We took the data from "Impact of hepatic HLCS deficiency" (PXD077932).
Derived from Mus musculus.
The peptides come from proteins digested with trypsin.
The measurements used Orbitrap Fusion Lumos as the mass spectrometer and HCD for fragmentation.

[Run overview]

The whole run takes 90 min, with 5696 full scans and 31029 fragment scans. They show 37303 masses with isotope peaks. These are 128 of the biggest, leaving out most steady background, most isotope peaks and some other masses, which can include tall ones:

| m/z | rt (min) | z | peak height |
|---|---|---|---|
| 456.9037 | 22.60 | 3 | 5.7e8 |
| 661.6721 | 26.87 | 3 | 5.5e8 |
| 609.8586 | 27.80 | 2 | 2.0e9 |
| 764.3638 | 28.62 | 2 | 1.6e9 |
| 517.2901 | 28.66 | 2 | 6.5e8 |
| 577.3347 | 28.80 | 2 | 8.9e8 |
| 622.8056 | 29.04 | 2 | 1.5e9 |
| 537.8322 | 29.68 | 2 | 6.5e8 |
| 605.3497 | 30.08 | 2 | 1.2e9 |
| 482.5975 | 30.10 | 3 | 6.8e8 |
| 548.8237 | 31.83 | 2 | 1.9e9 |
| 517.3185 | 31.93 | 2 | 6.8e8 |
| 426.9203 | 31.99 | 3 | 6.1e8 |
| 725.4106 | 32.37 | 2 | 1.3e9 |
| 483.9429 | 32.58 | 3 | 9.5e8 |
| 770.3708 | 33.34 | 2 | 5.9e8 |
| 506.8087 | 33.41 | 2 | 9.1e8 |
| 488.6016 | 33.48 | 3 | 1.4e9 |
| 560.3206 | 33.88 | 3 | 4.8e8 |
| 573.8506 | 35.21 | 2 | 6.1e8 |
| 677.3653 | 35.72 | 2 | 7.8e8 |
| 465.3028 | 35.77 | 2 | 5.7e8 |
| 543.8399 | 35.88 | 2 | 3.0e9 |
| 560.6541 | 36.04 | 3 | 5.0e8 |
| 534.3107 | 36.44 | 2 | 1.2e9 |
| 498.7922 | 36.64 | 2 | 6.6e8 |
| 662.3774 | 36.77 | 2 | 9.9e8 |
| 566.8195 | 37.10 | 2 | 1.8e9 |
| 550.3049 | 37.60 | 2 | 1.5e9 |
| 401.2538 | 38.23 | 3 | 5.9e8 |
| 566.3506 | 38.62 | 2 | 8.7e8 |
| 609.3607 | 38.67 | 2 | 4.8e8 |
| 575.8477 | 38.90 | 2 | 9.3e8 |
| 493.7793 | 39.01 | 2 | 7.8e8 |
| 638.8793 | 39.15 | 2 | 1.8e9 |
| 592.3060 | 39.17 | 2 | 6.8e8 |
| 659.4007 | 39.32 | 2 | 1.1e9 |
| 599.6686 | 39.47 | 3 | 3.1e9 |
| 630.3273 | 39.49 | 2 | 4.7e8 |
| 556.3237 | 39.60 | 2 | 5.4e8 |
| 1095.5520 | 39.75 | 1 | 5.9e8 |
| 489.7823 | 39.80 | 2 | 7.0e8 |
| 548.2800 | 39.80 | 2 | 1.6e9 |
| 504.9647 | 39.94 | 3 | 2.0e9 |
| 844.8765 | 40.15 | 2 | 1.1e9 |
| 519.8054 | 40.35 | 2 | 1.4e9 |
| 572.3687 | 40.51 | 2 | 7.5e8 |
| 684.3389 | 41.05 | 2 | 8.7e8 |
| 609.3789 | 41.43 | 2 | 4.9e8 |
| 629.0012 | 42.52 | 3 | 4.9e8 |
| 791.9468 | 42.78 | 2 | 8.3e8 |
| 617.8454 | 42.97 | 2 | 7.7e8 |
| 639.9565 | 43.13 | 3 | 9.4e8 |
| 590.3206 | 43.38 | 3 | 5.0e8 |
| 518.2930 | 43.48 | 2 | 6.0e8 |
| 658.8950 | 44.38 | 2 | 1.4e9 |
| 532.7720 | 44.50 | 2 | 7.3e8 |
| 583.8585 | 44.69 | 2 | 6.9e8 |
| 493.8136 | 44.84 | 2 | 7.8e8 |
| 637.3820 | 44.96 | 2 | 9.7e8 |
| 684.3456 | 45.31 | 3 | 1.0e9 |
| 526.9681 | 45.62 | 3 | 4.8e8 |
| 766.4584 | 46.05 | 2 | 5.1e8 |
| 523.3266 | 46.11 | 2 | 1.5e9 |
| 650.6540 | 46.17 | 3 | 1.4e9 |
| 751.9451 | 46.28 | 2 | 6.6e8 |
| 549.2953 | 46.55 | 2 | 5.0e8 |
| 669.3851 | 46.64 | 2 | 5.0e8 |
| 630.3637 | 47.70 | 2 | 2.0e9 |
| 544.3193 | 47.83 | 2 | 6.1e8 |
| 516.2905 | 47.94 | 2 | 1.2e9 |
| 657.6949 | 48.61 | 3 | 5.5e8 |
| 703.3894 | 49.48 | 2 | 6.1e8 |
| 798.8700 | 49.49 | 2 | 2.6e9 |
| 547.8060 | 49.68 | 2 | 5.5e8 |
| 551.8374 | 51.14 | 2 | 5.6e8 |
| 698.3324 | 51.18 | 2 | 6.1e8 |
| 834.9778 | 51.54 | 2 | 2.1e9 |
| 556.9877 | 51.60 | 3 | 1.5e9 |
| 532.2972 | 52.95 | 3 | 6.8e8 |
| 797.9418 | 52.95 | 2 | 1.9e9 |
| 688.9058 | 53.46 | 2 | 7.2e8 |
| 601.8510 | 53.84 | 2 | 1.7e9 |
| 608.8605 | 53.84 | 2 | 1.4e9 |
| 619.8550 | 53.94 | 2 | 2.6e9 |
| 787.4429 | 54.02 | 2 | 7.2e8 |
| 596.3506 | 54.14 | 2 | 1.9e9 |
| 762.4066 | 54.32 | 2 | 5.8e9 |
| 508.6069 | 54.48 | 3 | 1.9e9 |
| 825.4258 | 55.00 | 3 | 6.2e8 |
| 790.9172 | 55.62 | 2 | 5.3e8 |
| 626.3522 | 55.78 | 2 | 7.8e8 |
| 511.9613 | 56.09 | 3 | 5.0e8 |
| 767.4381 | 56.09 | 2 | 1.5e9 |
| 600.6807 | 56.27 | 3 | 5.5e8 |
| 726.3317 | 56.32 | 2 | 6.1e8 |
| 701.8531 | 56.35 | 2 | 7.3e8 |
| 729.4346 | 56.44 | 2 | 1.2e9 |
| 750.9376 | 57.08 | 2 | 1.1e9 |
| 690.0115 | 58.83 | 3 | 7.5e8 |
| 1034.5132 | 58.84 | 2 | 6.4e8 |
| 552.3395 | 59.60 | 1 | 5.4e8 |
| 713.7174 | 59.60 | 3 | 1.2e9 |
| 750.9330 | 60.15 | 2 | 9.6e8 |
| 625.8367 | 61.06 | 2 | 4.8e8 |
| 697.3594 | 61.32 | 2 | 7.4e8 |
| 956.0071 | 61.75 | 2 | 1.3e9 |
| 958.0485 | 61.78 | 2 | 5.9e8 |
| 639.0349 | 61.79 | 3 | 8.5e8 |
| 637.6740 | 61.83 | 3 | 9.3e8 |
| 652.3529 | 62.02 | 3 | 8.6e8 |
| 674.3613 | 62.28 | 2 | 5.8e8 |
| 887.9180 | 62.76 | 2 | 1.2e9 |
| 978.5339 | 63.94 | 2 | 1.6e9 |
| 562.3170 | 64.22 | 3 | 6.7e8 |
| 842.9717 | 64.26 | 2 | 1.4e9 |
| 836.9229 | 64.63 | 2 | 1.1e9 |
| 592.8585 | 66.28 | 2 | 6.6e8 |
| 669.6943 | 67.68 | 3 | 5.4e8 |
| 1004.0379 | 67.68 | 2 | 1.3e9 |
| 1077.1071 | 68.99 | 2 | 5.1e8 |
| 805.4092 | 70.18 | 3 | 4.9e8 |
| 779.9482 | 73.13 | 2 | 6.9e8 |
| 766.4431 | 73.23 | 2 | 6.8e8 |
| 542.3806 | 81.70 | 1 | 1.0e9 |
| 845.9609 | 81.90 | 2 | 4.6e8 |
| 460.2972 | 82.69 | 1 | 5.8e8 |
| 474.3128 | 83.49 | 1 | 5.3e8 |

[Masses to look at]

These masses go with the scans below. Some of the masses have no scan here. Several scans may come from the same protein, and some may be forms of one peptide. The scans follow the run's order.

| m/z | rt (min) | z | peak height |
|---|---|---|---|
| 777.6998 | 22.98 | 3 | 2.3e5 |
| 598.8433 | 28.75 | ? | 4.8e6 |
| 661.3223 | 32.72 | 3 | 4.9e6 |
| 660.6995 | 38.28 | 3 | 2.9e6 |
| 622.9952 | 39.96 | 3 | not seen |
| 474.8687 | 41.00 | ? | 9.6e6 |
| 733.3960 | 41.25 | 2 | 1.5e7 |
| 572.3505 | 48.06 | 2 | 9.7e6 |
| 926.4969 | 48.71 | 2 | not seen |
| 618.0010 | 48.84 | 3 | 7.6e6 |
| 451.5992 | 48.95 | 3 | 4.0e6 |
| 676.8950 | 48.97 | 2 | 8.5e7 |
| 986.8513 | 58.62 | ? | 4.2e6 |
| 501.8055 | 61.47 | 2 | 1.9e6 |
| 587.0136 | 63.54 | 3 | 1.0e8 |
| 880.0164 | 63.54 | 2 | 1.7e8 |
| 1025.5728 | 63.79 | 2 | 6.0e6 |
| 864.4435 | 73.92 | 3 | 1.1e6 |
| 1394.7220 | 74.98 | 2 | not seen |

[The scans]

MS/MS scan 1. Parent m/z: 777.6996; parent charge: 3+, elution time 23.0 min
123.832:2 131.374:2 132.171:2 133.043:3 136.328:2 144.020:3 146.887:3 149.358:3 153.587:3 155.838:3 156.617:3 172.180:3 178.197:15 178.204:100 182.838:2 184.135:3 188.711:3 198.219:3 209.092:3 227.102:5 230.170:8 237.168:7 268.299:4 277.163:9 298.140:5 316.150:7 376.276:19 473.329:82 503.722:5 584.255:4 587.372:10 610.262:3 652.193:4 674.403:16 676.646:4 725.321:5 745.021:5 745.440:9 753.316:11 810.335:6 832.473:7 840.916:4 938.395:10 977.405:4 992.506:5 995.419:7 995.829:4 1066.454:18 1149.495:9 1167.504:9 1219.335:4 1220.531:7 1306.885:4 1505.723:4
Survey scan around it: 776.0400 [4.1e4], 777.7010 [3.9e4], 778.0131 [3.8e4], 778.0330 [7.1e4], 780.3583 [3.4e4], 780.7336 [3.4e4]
Candidate: (ac)-TTAQDGHGQGATATC(cam)SASNPK(tmt)
Conf.: 99%
Identified fragments: 473.33 (y2+) | 376.28 (y1+) | 1066.45 (b11+) | 674.40 (y4+) | 753.32 (b7+) | 587.37 (y3+) | 938.40 (b9+) | 1167.50 (b12+) | 1149.50 (b12-H2O+) | 745.44 (y5+) | 230.17 (intact tag) | 995.42 (b10+) | 1220.53 (b13-H2O+) | 237.17 (y2++) | 316.15 (b3+) | 832.47 (y6+) | 810.34 (b8+) | 725.32 (a7+) | 298.14 (b3-H2O+) | 227.10 (b2-H2O+) | 992.51 (y7+) | 584.26 (b12++) | 977.41 (b10-H2O+) | 133.04 (Imm-C(cam))

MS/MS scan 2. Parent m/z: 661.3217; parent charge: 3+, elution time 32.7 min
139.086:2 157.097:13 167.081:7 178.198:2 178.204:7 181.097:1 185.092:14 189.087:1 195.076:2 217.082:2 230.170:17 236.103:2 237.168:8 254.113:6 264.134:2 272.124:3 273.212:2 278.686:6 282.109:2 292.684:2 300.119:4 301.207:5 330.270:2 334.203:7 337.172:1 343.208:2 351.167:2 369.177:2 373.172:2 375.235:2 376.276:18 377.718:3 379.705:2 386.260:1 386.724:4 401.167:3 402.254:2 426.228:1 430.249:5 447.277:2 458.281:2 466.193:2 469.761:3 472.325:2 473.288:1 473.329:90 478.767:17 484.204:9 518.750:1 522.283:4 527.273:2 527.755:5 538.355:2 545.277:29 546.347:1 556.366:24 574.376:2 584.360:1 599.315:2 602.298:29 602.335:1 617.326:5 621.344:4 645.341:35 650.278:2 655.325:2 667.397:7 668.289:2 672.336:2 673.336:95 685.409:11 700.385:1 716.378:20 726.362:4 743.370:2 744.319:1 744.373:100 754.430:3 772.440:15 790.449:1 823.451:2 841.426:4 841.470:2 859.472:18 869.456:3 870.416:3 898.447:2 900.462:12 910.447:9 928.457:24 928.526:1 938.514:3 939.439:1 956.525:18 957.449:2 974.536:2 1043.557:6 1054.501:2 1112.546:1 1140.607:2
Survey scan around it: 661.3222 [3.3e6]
Candidate: unknown

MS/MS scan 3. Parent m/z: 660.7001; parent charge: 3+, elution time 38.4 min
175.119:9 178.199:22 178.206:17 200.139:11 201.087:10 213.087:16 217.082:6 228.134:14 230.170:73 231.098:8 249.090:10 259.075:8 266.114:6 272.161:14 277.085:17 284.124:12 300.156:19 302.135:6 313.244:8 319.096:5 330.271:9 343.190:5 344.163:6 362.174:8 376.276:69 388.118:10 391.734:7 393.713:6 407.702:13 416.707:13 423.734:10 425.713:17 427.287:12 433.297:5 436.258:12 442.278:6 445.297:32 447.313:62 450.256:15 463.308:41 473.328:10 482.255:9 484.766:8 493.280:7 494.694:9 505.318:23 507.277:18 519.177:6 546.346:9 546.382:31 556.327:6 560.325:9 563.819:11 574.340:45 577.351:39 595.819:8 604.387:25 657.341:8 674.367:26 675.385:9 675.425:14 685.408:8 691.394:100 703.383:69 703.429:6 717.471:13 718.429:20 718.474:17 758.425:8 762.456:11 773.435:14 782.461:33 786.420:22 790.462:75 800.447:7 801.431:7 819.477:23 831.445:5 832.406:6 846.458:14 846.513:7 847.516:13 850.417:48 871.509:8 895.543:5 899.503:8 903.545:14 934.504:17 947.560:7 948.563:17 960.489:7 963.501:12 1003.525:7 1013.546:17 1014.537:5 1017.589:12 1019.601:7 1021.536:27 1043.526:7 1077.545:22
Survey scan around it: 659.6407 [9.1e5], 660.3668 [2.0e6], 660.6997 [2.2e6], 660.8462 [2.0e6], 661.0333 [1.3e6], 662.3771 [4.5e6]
Candidate: K(tmt)SEEM(ox)LNIVNNSK(tmt)
Conf.: 98%
Identified fragments: 691.39 (y4+) | 790.46 (y5+) | 230.17 (intact tag) | 703.38 (b4+) | 376.28 (y1+) | 850.42 (b5+) | 574.34 (b3+) | 463.31 (y2+) | 577.35 (y3+) | 445.30 (b2+) | 674.37 (y4-NH3+) | 786.42 (b5-CH4SO+) | 1077.55 (b7+) | 1013.55 (b7-CH4SO+) | 425.71 (b5++) | 277.09 (internal-EM(ox)) | 903.55 (y6+) | 773.44 (y5-NH3+) | 228.13 (internal-LN) | 416.71 (b5-H2O++) | 963.50 (b6+) | 427.29 (b2-H2O+) | 1017.59 (y7+) | 200.14 (internal-LN-CO) | 249.09 (internal-EM(ox)-CO) | 482.26 (b6++) | 675.39 (a4+) | 546.35 (a3+) | 560.33 (y3-NH3+) | 330.27 (a1+) | 259.08 (internal-EM(ox)-H2O) | 899.50 (b6-CH4SO+) | 595.82 (b8++) | 832.41 (b5-H2O+) | 217.08 (internal-SE) | 556.33 (b3-H2O+) | 343.19 (b4-H2O++)

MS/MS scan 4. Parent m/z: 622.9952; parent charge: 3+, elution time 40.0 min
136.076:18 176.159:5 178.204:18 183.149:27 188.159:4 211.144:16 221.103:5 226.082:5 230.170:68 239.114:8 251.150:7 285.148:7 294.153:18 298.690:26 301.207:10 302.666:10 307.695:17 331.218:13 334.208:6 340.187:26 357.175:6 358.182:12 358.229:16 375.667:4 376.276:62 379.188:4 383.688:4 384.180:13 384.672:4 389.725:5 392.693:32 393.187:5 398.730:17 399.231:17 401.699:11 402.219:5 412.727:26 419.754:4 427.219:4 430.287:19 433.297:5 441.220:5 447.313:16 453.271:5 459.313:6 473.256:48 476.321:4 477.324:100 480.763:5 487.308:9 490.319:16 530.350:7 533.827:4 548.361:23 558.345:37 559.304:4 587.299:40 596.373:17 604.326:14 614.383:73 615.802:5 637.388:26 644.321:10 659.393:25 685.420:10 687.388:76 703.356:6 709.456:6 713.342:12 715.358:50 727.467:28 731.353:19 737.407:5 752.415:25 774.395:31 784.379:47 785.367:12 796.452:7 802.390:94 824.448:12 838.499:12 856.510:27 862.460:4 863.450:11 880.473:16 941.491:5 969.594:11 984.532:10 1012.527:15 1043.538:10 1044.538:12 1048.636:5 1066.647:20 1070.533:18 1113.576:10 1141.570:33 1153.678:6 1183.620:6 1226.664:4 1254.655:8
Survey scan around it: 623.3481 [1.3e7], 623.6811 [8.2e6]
Candidate: (tmt)-TVQEHYQDFNK(tmt)
Conf.: 99%
Identified fragments: 687.39 (b4+) | 230.17 (intact tag) | 376.28 (y1+) | 558.35 (b3+) | 412.73 (b5++) | 637.39 (y3+) | 752.42 (y4+) | 659.39 (a4+) | 430.29 (b2+) | 136.08 (Imm-Y) | 880.47 (y5+) | 490.32 (y2+) | 331.22 (b1+) | 824.45 (b5+) | 1044.54 (y6+ isotope) | 863.45 (y5-NH3+) | 1043.54 (y6+) | 796.45 (a5+) | 530.35 (a3+) | 357.18 (internal-VQE) | 615.80 (b8++) | 862.46 (y5-H2O+)

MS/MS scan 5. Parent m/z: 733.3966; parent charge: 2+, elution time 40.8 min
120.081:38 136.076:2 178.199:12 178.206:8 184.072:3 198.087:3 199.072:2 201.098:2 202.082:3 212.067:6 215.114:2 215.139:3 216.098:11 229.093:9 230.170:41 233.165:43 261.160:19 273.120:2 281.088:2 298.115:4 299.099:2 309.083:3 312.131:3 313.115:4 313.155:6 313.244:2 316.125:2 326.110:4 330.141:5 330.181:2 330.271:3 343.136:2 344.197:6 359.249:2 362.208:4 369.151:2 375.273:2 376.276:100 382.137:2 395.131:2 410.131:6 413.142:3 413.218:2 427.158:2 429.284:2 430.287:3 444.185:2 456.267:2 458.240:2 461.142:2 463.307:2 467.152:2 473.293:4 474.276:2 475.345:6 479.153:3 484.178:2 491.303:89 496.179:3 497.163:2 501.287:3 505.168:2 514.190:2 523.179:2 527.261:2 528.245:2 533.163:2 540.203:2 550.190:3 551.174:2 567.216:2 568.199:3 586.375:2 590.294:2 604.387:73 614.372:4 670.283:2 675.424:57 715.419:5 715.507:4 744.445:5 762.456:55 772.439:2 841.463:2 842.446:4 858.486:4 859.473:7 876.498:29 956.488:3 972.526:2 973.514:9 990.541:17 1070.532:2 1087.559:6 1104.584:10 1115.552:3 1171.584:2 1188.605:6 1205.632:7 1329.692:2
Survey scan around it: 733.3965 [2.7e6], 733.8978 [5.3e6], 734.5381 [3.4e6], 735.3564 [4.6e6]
Candidate: FLTNNNSAIDK(tmt)
Conf.: 99%
Identified fragments: 376.28 (y1+) | 491.30 (y2+) | 604.39 (y3+) | 675.42 (y4+) | 762.46 (y5+) | 233.17 (a2+) | 230.17 (intact tag) | 120.08 (Imm-F) | 876.50 (y6+) | 261.16 (b2+) | 990.54 (y7+) | 216.10 (internal-TN) | 1104.58 (y8+) | 229.09 (internal-NN) | 973.51 (y7-NH3+) | 859.47 (y6-NH3+) | 1205.63 (y9+) | 1087.56 (y8-NH3+) | 1188.61 (y9-NH3+) | 344.20 (b3-H2O+) | 330.14 (internal-TNN) | 744.45 (y5-H2O+) | 298.12 (internal-NNS-H2O) | 858.49 (y6-H2O+) | 362.21 (b3+) | 473.29 (y2-H2O+) | 184.07 (internal-NS-H2O) | 198.09 (internal-TN-H2O) | 312.13 (internal-TNN-H2O) | 215.14 (internal-LT) | 202.08 (internal-NS) | 474.28 (y2-NH3+) | 444.19 (internal-TNNN) | 359.25 (y1-NH3+) | 586.38 (y3-H2O+) | 343.14 (internal-NNN) | 972.53 (y7-H2O+) | 316.13 (internal-NNS) | 590.29 (b5+) | 273.12 (internal-NSA) | 458.24 (b4-H2O+) | 201.10 (internal-NN-CO)

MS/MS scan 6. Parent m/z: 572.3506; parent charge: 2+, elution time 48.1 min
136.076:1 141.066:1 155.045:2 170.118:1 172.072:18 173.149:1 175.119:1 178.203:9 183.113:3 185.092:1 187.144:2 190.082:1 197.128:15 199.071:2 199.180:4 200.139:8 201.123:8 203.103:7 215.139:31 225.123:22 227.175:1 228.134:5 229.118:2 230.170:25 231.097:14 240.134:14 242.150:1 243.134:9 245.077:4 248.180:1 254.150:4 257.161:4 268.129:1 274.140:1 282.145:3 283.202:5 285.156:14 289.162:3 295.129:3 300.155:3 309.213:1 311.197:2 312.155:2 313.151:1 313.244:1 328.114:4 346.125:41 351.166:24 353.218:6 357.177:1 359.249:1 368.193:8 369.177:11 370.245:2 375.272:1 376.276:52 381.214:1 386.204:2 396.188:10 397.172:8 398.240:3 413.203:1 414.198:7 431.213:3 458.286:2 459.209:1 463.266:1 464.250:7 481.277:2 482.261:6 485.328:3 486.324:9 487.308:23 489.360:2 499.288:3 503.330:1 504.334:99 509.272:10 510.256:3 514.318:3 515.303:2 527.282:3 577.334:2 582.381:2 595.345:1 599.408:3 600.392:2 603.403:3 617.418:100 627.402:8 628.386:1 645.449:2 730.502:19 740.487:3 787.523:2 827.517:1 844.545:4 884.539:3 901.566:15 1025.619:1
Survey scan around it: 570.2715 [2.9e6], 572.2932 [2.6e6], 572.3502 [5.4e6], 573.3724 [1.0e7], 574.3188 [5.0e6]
Candidate: ELGNIIQK(tmt)
Conf.: 99%
Identified fragments: 617.42 (y3+) | 504.33 (y2+) | 376.28 (y1+) | 215.14 (a2+) | 230.17 (intact tag) | 487.31 (y2-NH3+) | 225.12 (b2-H2O+) | 730.50 (y4+) | 172.07 (internal-GN) | 901.57 (y6+) | 285.16 (internal-LGN) | 396.19 (b4-H2O+) | 509.27 (b5-H2O+) | 486.32 (y2-H2O+) | 243.13 (b2+) | 397.17 (b4-NH3+) | 200.14 (internal-NI-CO) | 414.20 (b4+) | 228.13 (internal-NI) | 844.55 (y5+) | 199.18 (internal-II-CO) | 884.54 (y6-NH3+) | 527.28 (b5+) | 499.29 (a5+) | 300.16 (b3+) | 599.41 (y3-H2O+) | 282.15 (b3-H2O+) | 510.26 (b5-NH3+) | 398.24 (internal-LGNI) | 386.20 (a4+) | 600.39 (y3-NH3+) | 242.15 (internal-IQ) | 827.52 (y5-NH3+) | 227.18 (internal-II) | 359.25 (y1-NH3+)

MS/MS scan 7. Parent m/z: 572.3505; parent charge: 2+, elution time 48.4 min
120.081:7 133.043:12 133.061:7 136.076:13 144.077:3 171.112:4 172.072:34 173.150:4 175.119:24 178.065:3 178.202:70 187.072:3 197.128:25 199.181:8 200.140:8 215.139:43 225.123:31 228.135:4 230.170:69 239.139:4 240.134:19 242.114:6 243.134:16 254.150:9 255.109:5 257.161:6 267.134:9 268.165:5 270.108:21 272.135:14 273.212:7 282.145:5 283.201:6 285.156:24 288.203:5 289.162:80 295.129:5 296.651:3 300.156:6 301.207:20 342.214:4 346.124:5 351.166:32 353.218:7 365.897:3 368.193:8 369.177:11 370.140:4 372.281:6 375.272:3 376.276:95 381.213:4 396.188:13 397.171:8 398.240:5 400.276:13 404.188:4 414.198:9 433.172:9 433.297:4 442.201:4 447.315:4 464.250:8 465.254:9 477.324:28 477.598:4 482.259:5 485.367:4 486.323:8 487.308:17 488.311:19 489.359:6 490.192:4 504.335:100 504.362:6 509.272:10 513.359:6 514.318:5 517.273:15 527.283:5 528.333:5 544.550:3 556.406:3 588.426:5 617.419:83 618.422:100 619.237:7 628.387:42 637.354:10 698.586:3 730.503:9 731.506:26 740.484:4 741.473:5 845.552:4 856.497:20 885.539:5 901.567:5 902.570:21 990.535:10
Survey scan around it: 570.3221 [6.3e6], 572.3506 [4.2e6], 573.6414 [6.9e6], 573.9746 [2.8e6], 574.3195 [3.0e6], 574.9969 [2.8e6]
The same precursor as scan 6 and at about the same time. The peaks in common include that scan's b3+, b4+, b5+, y1+, y2+, y3+, y4+ and y6+.
Candidate: ELGNIIQK(tmt)
Conf.: 99%
Identified fragments: 504.34 (y2+) | 376.28 (y1+) | 617.42 (y3+) | 230.17 (intact tag) | 215.14 (a2+) | 225.12 (b2-H2O+) | 285.16 (internal-LGN) | 487.31 (y2-NH3+) | 243.13 (b2+) | 396.19 (b4-H2O+) | 509.27 (b5-H2O+) | 730.50 (y4+) | 414.20 (b4+) | 486.32 (y2-H2O+) | 397.17 (b4-NH3+) | 300.16 (b3+) | 901.57 (y6+) | 398.24 (internal-LGNI) | 282.15 (b3-H2O+) | 527.28 (b5+)

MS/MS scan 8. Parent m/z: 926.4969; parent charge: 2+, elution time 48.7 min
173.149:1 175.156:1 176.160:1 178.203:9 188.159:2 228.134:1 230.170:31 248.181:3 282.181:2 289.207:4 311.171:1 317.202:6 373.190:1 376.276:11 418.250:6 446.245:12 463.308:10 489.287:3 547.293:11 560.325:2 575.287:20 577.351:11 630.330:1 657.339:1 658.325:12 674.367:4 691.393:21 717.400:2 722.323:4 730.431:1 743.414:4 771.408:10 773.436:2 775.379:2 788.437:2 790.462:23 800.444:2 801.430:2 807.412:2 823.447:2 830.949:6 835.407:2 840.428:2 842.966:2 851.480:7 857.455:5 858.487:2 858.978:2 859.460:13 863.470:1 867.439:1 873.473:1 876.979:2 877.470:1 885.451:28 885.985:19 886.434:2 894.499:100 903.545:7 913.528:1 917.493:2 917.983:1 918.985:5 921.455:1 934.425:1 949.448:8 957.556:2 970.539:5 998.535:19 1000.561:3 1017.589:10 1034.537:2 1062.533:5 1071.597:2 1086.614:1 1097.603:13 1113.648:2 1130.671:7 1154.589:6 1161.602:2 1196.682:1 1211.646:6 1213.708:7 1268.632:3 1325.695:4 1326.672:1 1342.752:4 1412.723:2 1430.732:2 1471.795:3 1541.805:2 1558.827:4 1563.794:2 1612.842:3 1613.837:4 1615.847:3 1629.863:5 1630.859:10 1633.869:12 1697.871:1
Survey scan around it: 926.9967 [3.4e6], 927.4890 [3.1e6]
Against scan 3, the neutral mass is about 128.10 Da lighter. The peaks in common include that scan's y1+, y2+, y3+, y4+, y5+, y6+ and y7+. Moved by the same mass: that scan's b2+ to 317.20 (b1+ here), b3+ to 446.25 (b2+ here), b4+ to 575.29 (b3+ here), b5+ to 722.32 (b4+ here), b6+ to 835.41 (b5+ here).
Candidate: (tmt)-SEEM(ox)LNIVNNSK(tmt)
Conf.: 99%
Identified fragments: 894.50 (precursor-CH4SO++) | 230.17 (intact tag) | 885.45 (b6-CH4SO+) | 790.46 (y5+) | 691.39 (y4+) | 575.29 (b3+) | 998.54 (b7-CH4SO+) | 1097.60 (b8-CH4SO+) | 658.33 (b4-CH4SO+) | 446.25 (b2+) | 577.35 (y3+) | 376.28 (y1+) | 547.29 (a3+) | 463.31 (y2+) | 1017.59 (y7+) | 771.41 (b5-CH4SO+) | 949.45 (b6+) | 903.55 (y6+) | 1213.71 (y9-CH4SO+) | 1130.67 (y8+) | 317.20 (b1+) | 1211.65 (b9-CH4SO+) | 418.25 (a2+) | 1062.53 (b7+) | 674.37 (y4-NH3+) | 722.32 (b4+) | 1325.70 (b10-CH4SO+) | 1342.75 (y10-CH4SO+) | 289.21 (a1+) | 1000.56 (y7-NH3+) | 1471.80 (y11-CH4SO+) | 807.41 (a5+) | 917.49 (precursor-H2O++) | 1113.65 (y8-NH3+) | 835.41 (b5+) | 1034.54 (a7+) | 1161.60 (b8+) | 1412.72 (b11-CH4SO+) | 560.33 (y3-NH3+) | 773.44 (y5-NH3+) | 921.46 (a6+) | 917.98 (precursor-NH3++)

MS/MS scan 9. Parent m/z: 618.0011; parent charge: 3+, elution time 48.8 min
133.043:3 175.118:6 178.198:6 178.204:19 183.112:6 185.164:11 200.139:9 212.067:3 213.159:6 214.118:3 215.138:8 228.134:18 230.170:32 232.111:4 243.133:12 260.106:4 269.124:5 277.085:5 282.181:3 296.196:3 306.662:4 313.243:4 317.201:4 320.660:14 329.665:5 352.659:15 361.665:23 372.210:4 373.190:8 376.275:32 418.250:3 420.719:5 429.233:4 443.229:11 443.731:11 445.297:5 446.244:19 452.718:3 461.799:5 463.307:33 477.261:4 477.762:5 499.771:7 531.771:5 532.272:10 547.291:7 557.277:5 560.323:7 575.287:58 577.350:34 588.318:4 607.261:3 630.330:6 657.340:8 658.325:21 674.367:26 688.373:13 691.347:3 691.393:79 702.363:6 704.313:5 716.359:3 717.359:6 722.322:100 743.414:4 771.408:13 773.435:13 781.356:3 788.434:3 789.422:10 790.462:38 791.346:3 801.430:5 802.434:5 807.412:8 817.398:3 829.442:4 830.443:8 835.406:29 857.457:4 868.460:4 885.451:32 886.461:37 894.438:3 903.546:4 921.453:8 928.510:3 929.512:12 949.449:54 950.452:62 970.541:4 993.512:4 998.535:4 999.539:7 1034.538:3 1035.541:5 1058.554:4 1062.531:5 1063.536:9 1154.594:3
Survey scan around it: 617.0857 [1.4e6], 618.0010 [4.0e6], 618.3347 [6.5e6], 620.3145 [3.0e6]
The same neutral mass as scan 8, in a different charge state and at about the same time. The peaks in common include that scan's b6+, b7+, y1+, y2+, y3+, y4+, y5+ and y6+.
Candidate: (tmt)-SEEM(ox)LNIVNNSK(tmt)
Conf.: 99%
Identified fragments: 722.32 (b4+) | 691.39 (y4+) | 950.45 (b6+ isotope) | 575.29 (b3+) | 949.45 (b6+) | 790.46 (y5+) | 577.35 (y3+) | 463.31 (y2+) | 885.45 (b6-CH4SO+) | 230.17 (intact tag) | 376.28 (y1+) | 835.41 (b5+) | 674.37 (y4-NH3+) | 658.33 (b4-CH4SO+) | 446.24 (b2+) | 228.13 (internal-LN) | 771.41 (b5-CH4SO+) | 773.44 (y5-NH3+) | 185.16 (internal-IV-CO) | 200.14 (internal-LN-CO) | 807.41 (a5+) | 921.45 (a6+) | 547.29 (a3+) | 560.32 (y3-NH3+) | 213.16 (internal-IV) | 277.09 (internal-EM(ox)) | 557.28 (b3-H2O+) | 445.30 (y2-H2O+) | 704.31 (b4-H2O+) | 1062.53 (b7+) | 998.54 (b7-CH4SO+) | 903.55 (y6+) | 317.20 (b1+) | 1034.54 (a7+) | 418.25 (a2+) | 817.40 (b5-H2O+) | 214.12 (internal-VN)

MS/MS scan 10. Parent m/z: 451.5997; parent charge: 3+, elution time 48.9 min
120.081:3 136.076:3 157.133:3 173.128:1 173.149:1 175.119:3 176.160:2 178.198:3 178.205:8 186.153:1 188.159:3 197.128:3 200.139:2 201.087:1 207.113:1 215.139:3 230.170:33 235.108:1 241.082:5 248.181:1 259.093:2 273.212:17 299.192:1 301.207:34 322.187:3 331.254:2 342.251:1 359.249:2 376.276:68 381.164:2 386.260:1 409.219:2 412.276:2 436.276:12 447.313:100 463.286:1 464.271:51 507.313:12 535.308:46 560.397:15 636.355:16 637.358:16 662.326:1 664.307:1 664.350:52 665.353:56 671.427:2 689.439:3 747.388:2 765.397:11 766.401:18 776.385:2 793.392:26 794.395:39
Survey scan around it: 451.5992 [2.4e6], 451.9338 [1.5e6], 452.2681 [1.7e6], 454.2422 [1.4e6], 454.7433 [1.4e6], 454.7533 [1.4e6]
Candidate: (tmt)-AYAEELAK(tmt)
Conf.: 99%
Identified fragments: 447.31 (y2+) | 376.28 (y1+) | 664.35 (b4+) | 464.27 (b2+) | 535.31 (b3+) | 301.21 (b1+) | 230.17 (intact tag) | 793.39 (b5+) | 273.21 (a1+) | 636.36 (a4+) | 560.40 (y3+) | 436.28 (a2+) | 507.31 (a3+) | 765.40 (a5+) | 241.08 (internal-EE-H2O) | 136.08 (Imm-Y) | 689.44 (y4+) | 671.43 (y4-H2O+) | 259.09 (internal-EE) | 359.25 (y1-NH3+) | 201.09 (internal-AE) | 207.11 (internal-YA-CO) | 235.11 (internal-YA)

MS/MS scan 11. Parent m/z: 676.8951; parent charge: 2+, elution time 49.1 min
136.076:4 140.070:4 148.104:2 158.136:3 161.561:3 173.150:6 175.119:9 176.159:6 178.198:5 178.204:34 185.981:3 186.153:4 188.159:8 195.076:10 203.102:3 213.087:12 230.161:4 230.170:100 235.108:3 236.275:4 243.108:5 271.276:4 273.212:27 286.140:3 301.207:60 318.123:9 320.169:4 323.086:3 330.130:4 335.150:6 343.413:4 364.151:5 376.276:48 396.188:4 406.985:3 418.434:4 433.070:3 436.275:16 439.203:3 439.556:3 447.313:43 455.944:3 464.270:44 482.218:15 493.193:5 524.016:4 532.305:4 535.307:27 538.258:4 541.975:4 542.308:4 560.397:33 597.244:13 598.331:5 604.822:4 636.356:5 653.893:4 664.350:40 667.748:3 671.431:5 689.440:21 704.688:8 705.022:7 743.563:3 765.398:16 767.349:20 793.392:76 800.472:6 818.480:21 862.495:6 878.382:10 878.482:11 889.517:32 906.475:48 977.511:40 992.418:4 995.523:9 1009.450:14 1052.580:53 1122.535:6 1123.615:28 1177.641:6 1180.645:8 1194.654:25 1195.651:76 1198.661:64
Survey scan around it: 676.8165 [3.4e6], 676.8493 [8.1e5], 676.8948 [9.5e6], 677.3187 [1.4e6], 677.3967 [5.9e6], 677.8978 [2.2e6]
The same neutral mass as scan 10, at another charge and at about the same time. The peaks in common include that scan's b2+, b3+, b4+, b5+, y1+, y2+, y3+ and y4+.
Candidate: (tmt)-AYAEELAK(tmt)
Conf.: 99%
Identified fragments: 230.17 (intact tag) | 793.39 (b5+) | 301.21 (b1+) | 1052.58 (y7+) | 376.28 (y1+) | 906.48 (b6+) | 464.27 (b2+) | 447.31 (y2+) | 664.35 (b4+) | 977.51 (b7+) | 560.40 (y3+) | 889.52 (y6+) | 273.21 (a1+) | 535.31 (b3+) | 818.48 (y5+) | 689.44 (y4+) | 765.40 (a5+) | 436.28 (a2+) | 878.48 (a6+) | 800.47 (y5-H2O+) | 636.36 (a4+) | 493.19 (internal-YAEE) | 364.15 (internal-YAE) | 671.43 (y4-H2O+) | 136.08 (Imm-Y) | 330.13 (internal-AEE) | 235.11 (internal-YA)

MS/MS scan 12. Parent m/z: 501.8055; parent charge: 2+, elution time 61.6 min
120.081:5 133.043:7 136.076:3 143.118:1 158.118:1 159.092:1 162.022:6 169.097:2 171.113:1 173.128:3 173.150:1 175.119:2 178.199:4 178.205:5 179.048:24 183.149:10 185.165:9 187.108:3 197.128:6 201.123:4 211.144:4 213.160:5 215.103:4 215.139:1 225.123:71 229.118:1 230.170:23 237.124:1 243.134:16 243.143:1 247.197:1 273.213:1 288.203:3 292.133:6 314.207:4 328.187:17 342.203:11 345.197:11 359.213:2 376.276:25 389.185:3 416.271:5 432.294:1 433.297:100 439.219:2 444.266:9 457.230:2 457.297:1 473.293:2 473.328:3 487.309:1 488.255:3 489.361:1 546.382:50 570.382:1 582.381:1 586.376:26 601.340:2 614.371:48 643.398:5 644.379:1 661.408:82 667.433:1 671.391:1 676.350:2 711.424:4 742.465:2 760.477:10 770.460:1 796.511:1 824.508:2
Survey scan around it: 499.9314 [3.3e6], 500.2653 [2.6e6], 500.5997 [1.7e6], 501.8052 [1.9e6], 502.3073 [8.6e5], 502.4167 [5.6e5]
Candidate: (ac)-SLVDLGK(tmt)
Conf.: 99%
Identified fragments: 433.30 (y2+) | 661.41 (y4+) | 225.12 (b2-H2O+) | 546.38 (y3+) | 376.28 (y1+) | 230.17 (intact tag) | 328.19 (internal-LVD) | 243.13 (b2+) | 342.20 (b3+) | 760.48 (y5+) | 185.17 (internal-LV-CO) | 416.27 (y2-NH3+) | 643.40 (y4-H2O+) | 213.16 (internal-LV) | 215.10 (internal-VD) | 201.12 (internal-DL-CO) | 314.21 (a3+) | 187.11 (internal-VD-CO) | 439.22 (b4-H2O+) | 742.47 (y5-H2O+) | 457.23 (b4+) | 215.14 (a2+) | 644.38 (y4-NH3+) | 171.11 (internal-LG) | 229.12 (internal-DL) | 143.12 (internal-LG-CO)

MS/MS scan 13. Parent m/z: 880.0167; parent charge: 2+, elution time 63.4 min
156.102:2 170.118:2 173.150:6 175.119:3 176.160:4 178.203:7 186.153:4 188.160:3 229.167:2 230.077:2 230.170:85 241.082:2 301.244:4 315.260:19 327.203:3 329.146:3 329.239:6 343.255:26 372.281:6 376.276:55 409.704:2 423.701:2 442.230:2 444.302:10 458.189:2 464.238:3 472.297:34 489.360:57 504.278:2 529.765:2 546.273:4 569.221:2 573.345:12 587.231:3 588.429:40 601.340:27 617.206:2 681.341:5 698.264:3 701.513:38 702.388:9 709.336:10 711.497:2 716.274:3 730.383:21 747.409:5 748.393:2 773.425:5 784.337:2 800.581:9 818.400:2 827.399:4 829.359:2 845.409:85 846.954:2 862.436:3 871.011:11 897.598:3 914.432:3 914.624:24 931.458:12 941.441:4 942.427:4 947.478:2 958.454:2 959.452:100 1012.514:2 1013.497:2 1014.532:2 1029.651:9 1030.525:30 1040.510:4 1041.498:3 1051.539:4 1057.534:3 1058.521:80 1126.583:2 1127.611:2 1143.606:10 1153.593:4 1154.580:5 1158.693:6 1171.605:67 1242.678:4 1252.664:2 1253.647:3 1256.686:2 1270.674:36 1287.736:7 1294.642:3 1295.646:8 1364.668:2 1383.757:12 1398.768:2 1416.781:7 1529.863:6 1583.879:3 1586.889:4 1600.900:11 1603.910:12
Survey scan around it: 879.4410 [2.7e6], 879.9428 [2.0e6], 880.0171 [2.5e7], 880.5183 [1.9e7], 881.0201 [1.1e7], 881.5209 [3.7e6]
Candidate: (tmt)-LEEEDNVLVLK(tmt)
Conf.: 99%
Identified fragments: 959.45 (b6+) | 230.17 (intact tag) | 845.41 (b5+) | 1058.52 (b7+) | 1171.61 (b8+) | 489.36 (y2+) | 376.28 (y1+) | 588.43 (y3+) | 701.51 (y4+) | 1270.67 (b9+) | 472.30 (b2+) | 1030.53 (a7+) | 601.34 (b3+) | 343.26 (b1+) | 914.62 (y6+) | 730.38 (b4+) | 315.26 (a1+) | 573.35 (a3+) | 931.46 (a6+) | 1383.76 (b10+) | 871.01 (precursor-H2O++) | 1143.61 (a8+) | 444.30 (a2+) | 800.58 (y5+) | 1029.65 (y7+) | 702.39 (a4+) | 1416.78 (y10+) | 1287.74 (y9+) | 1158.69 (y8+) | 1154.58 (b8-NH3+) | 942.43 (b6-NH3+) | 1242.68 (a9+) | 1153.59 (b8-H2O+) | 941.44 (b6-H2O+) | 1040.51 (b7-H2O+) | 827.40 (b5-H2O+) | 1253.65 (b9-NH3+) | 897.60 (y6-NH3+) | 329.15 (internal-DNV) | 327.20 (internal-NVL) | 1041.50 (b7-NH3+) | 230.08 (internal-DN) | 1252.66 (b9-H2O+) | 1398.77 (y10-H2O+) | 458.19 (internal-EDNV) | 442.23 (internal-DNVL)

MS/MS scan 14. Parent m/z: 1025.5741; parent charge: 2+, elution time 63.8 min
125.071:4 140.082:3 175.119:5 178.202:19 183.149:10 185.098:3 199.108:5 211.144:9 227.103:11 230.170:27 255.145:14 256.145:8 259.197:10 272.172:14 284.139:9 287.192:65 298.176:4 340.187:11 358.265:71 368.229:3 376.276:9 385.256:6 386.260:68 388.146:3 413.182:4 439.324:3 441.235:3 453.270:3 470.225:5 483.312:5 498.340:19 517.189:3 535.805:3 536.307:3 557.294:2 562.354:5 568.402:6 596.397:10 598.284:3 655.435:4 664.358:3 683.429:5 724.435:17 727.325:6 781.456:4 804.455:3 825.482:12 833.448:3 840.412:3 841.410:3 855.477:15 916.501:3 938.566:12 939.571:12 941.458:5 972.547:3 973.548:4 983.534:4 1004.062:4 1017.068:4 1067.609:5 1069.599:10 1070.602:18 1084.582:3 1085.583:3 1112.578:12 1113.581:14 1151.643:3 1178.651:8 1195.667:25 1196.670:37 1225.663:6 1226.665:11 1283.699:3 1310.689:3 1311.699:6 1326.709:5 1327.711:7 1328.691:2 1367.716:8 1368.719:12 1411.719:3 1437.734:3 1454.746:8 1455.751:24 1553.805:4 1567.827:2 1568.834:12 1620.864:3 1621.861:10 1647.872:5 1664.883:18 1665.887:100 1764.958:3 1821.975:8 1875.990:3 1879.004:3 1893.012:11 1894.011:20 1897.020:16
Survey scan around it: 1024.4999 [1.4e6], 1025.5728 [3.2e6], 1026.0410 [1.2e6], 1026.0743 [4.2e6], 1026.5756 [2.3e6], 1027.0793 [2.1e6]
Candidate: (tmt)-GVPLSGDQEITPELLPR
Conf.: 99%
Identified fragments: 1665.89 (b14+) | 358.27 (a2+) | 386.26 (b2+) | 287.19 (b1+) | 230.17 (intact tag) | 1195.67 (y10+) | 498.34 (y4+) | 1664.88 (y15+) | 724.44 (y6+) | 855.48 (b7+) | 272.17 (y2+) | 1113.58 (b9+ isotope) | 255.15 (y2-NH3+) | 939.57 (y8+ isotope) | 1368.72 (y12+ isotope) | 825.48 (y7+) | 1112.58 (b9+) | 938.57 (y8+) | 227.10 (internal-PE) | 340.19 (internal-PEL) | 596.40 (b4+) | 183.15 (internal-PL-CO) | 259.20 (a1+) | 211.14 (internal-PL) | 1454.75 (y13+) | 1178.65 (y10-NH3+) | 1367.72 (y12+) | 1327.71 (b11+ isotope) | 1225.66 (b10+) | 568.40 (a4+) | 385.26 (y3+) | 683.43 (b5+) | 470.23 (internal-PLSGD) | 1647.87 (b14-H2O+) | 175.12 (y1+) | 1326.71 (b11+) | 199.11 (internal-TP) | 1067.61 (y9+) | 483.31 (b3+) | 983.53 (b8+) | 298.18 (internal-PLS) | 655.44 (a5+) | 453.27 (internal-PELL) | 441.24 (internal-EITP) | 368.23 (y3-NH3+) | 388.15 (internal-SGDQ) | 1085.58 (a9+ isotope) | 1084.58 (a9+) | 598.28 (internal-PLSGDQ) | 1310.69 (y11+) | 1567.83 (y14+)

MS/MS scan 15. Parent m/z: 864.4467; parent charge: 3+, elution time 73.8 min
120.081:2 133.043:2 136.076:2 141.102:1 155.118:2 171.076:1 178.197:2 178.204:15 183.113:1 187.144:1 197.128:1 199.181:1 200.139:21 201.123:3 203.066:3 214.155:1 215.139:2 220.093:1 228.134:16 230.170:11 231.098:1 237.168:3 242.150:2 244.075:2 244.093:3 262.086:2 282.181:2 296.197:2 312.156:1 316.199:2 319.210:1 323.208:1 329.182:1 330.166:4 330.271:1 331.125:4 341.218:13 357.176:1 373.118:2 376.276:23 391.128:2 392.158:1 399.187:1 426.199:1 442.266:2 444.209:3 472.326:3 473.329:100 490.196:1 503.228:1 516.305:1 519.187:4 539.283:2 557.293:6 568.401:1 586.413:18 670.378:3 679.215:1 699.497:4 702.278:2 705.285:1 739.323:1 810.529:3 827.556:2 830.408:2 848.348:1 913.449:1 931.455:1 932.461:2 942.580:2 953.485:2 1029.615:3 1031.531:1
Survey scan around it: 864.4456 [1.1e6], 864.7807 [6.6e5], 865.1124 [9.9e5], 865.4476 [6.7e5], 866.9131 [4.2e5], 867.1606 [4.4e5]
Candidate: NLITDIC(cam)TEQC(cam)TLSDQLLPK(tmt)
Conf.: 99%
Identified fragments: 473.33 (y2+) | 376.28 (y1+) | 200.14 (a2+) | 586.41 (y3+) | 228.13 (b2+) | 341.22 (b3+) | 230.17 (intact tag) | 557.29 (b5+) | 699.50 (y4+) | 330.17 (internal-ITD) | 331.13 (internal-SDQ) | 519.19 (internal-C(cam)TEQ) | 810.53 (y5-NH3+) | 444.21 (internal-LSDQ) | 237.17 (y2++) | 244.09 (internal-DQ) | 201.12 (internal-LS) | 1029.62 (y7+) | 203.07 (internal-SD) | 670.38 (b6+) | 262.09 (internal-C(cam)T) | 373.12 (internal-C(cam)TE-H2O) | 827.56 (y5+) | 391.13 (internal-C(cam)TE) | 215.14 (internal-IT) | 244.08 (internal-C(cam)T-H2O) | 133.04 (Imm-C(cam)) | 830.41 (b7+) | 942.58 (y6+) | 442.27 (b4+) | 539.28 (b5-H2O+) | 242.15 (internal-QL) | 183.11 (internal-LS-H2O) | 357.18 (internal-DQL) | 197.13 (internal-IT-H2O) | 323.21 (b3-H2O+) | 568.40 (y3-H2O+) | 187.14 (internal-IT-CO) | 312.16 (internal-ITD-H2O) | 913.45 (b8-H2O+) | 214.16 (internal-QL-CO) | 231.10 (internal-TE) | 490.20 (internal-TDIC(cam)) | 931.46 (b8+) | 503.23 (internal-QC(cam)TL)

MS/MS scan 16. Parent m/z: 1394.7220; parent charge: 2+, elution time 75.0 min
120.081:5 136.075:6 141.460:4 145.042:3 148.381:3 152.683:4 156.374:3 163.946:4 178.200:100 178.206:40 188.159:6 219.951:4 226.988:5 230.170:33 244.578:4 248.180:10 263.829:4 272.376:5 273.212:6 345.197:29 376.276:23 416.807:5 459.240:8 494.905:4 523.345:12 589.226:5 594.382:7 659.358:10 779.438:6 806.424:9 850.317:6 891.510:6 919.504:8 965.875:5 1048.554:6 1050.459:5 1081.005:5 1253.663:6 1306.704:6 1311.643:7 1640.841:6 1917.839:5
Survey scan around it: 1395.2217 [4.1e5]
Candidate: (tmt)-N(deam)NLSFIETSALDSTNVEEAFK(tmt)
Conf.: 98%
Identified fragments: 230.17 (intact tag) | 345.20 (b1+) | 376.28 (y1+) | 523.35 (y2+) | 659.36 (b4+) | 806.42 (b5+) | 919.50 (b6+) | 459.24 (b2+) | 594.38 (y3+) | 1048.55 (b7+) | 891.51 (a6+) | 1253.66 (y9+) | 120.08 (Imm-F)

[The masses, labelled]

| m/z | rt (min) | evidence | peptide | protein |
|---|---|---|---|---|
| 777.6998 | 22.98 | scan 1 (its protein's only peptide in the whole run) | (ac)-TTAQDGHGQGATATC(cam)SASNPK(tmt) | Spata13 (rests on one peptide) |
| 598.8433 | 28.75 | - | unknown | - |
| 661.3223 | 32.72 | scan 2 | unknown | - |
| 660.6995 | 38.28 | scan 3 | K(tmt)SEEM(ox)LNIVNNSK(tmt) | Cyp1a2 |
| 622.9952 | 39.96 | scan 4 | (tmt)-TVQEHYQDFNK(tmt) | Cyp1a2 |
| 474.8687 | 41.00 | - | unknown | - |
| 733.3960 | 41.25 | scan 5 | FLTNNNSAIDK(tmt) | Cyp1a2 |
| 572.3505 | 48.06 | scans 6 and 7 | ELGNIIQK(tmt) | Metap1 |
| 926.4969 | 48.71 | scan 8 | (tmt)-SEEM(ox)LNIVNNSK(tmt) | Cyp1a2 |
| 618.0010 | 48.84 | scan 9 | (tmt)-SEEM(ox)LNIVNNSK(tmt) | Cyp1a2 |
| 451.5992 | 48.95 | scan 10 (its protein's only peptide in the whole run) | (tmt)-AYAEELAK(tmt) | Hsd17b12 (rests on one peptide) |
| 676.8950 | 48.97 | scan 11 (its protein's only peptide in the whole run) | (tmt)-AYAEELAK(tmt) | Hsd17b12 (rests on one peptide) |
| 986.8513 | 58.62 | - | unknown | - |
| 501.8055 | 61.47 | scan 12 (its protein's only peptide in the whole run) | (ac)-SLVDLGK(tmt) | Gabpb1 (or a close relative) (rests on one peptide) |
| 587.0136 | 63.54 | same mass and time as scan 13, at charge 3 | (tmt)-LEEEDNVLVLK(tmt) | P4hb |
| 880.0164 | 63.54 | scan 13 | (tmt)-LEEEDNVLVLK(tmt) | P4hb |
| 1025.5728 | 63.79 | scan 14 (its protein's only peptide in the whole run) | (tmt)-GVPLSGDQEITPELLPR | Sphk2 (rests on one peptide) |
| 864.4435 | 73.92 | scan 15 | NLITDIC(cam)TEQC(cam)TLSDQLLPK(tmt) | Nckap1 |
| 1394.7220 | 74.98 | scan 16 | (tmt)-N(deam)NLSFIETSALDSTNVEEAFK(tmt) | Rab11b |

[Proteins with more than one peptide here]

- Scans 3, 4, 5, 8 and 9: 4 peptides of Cytochrome P450 1A2 (Cyp1a2, P00186). These scans cover residues 211-223, 266-276 and 430-440 of its 513 residues.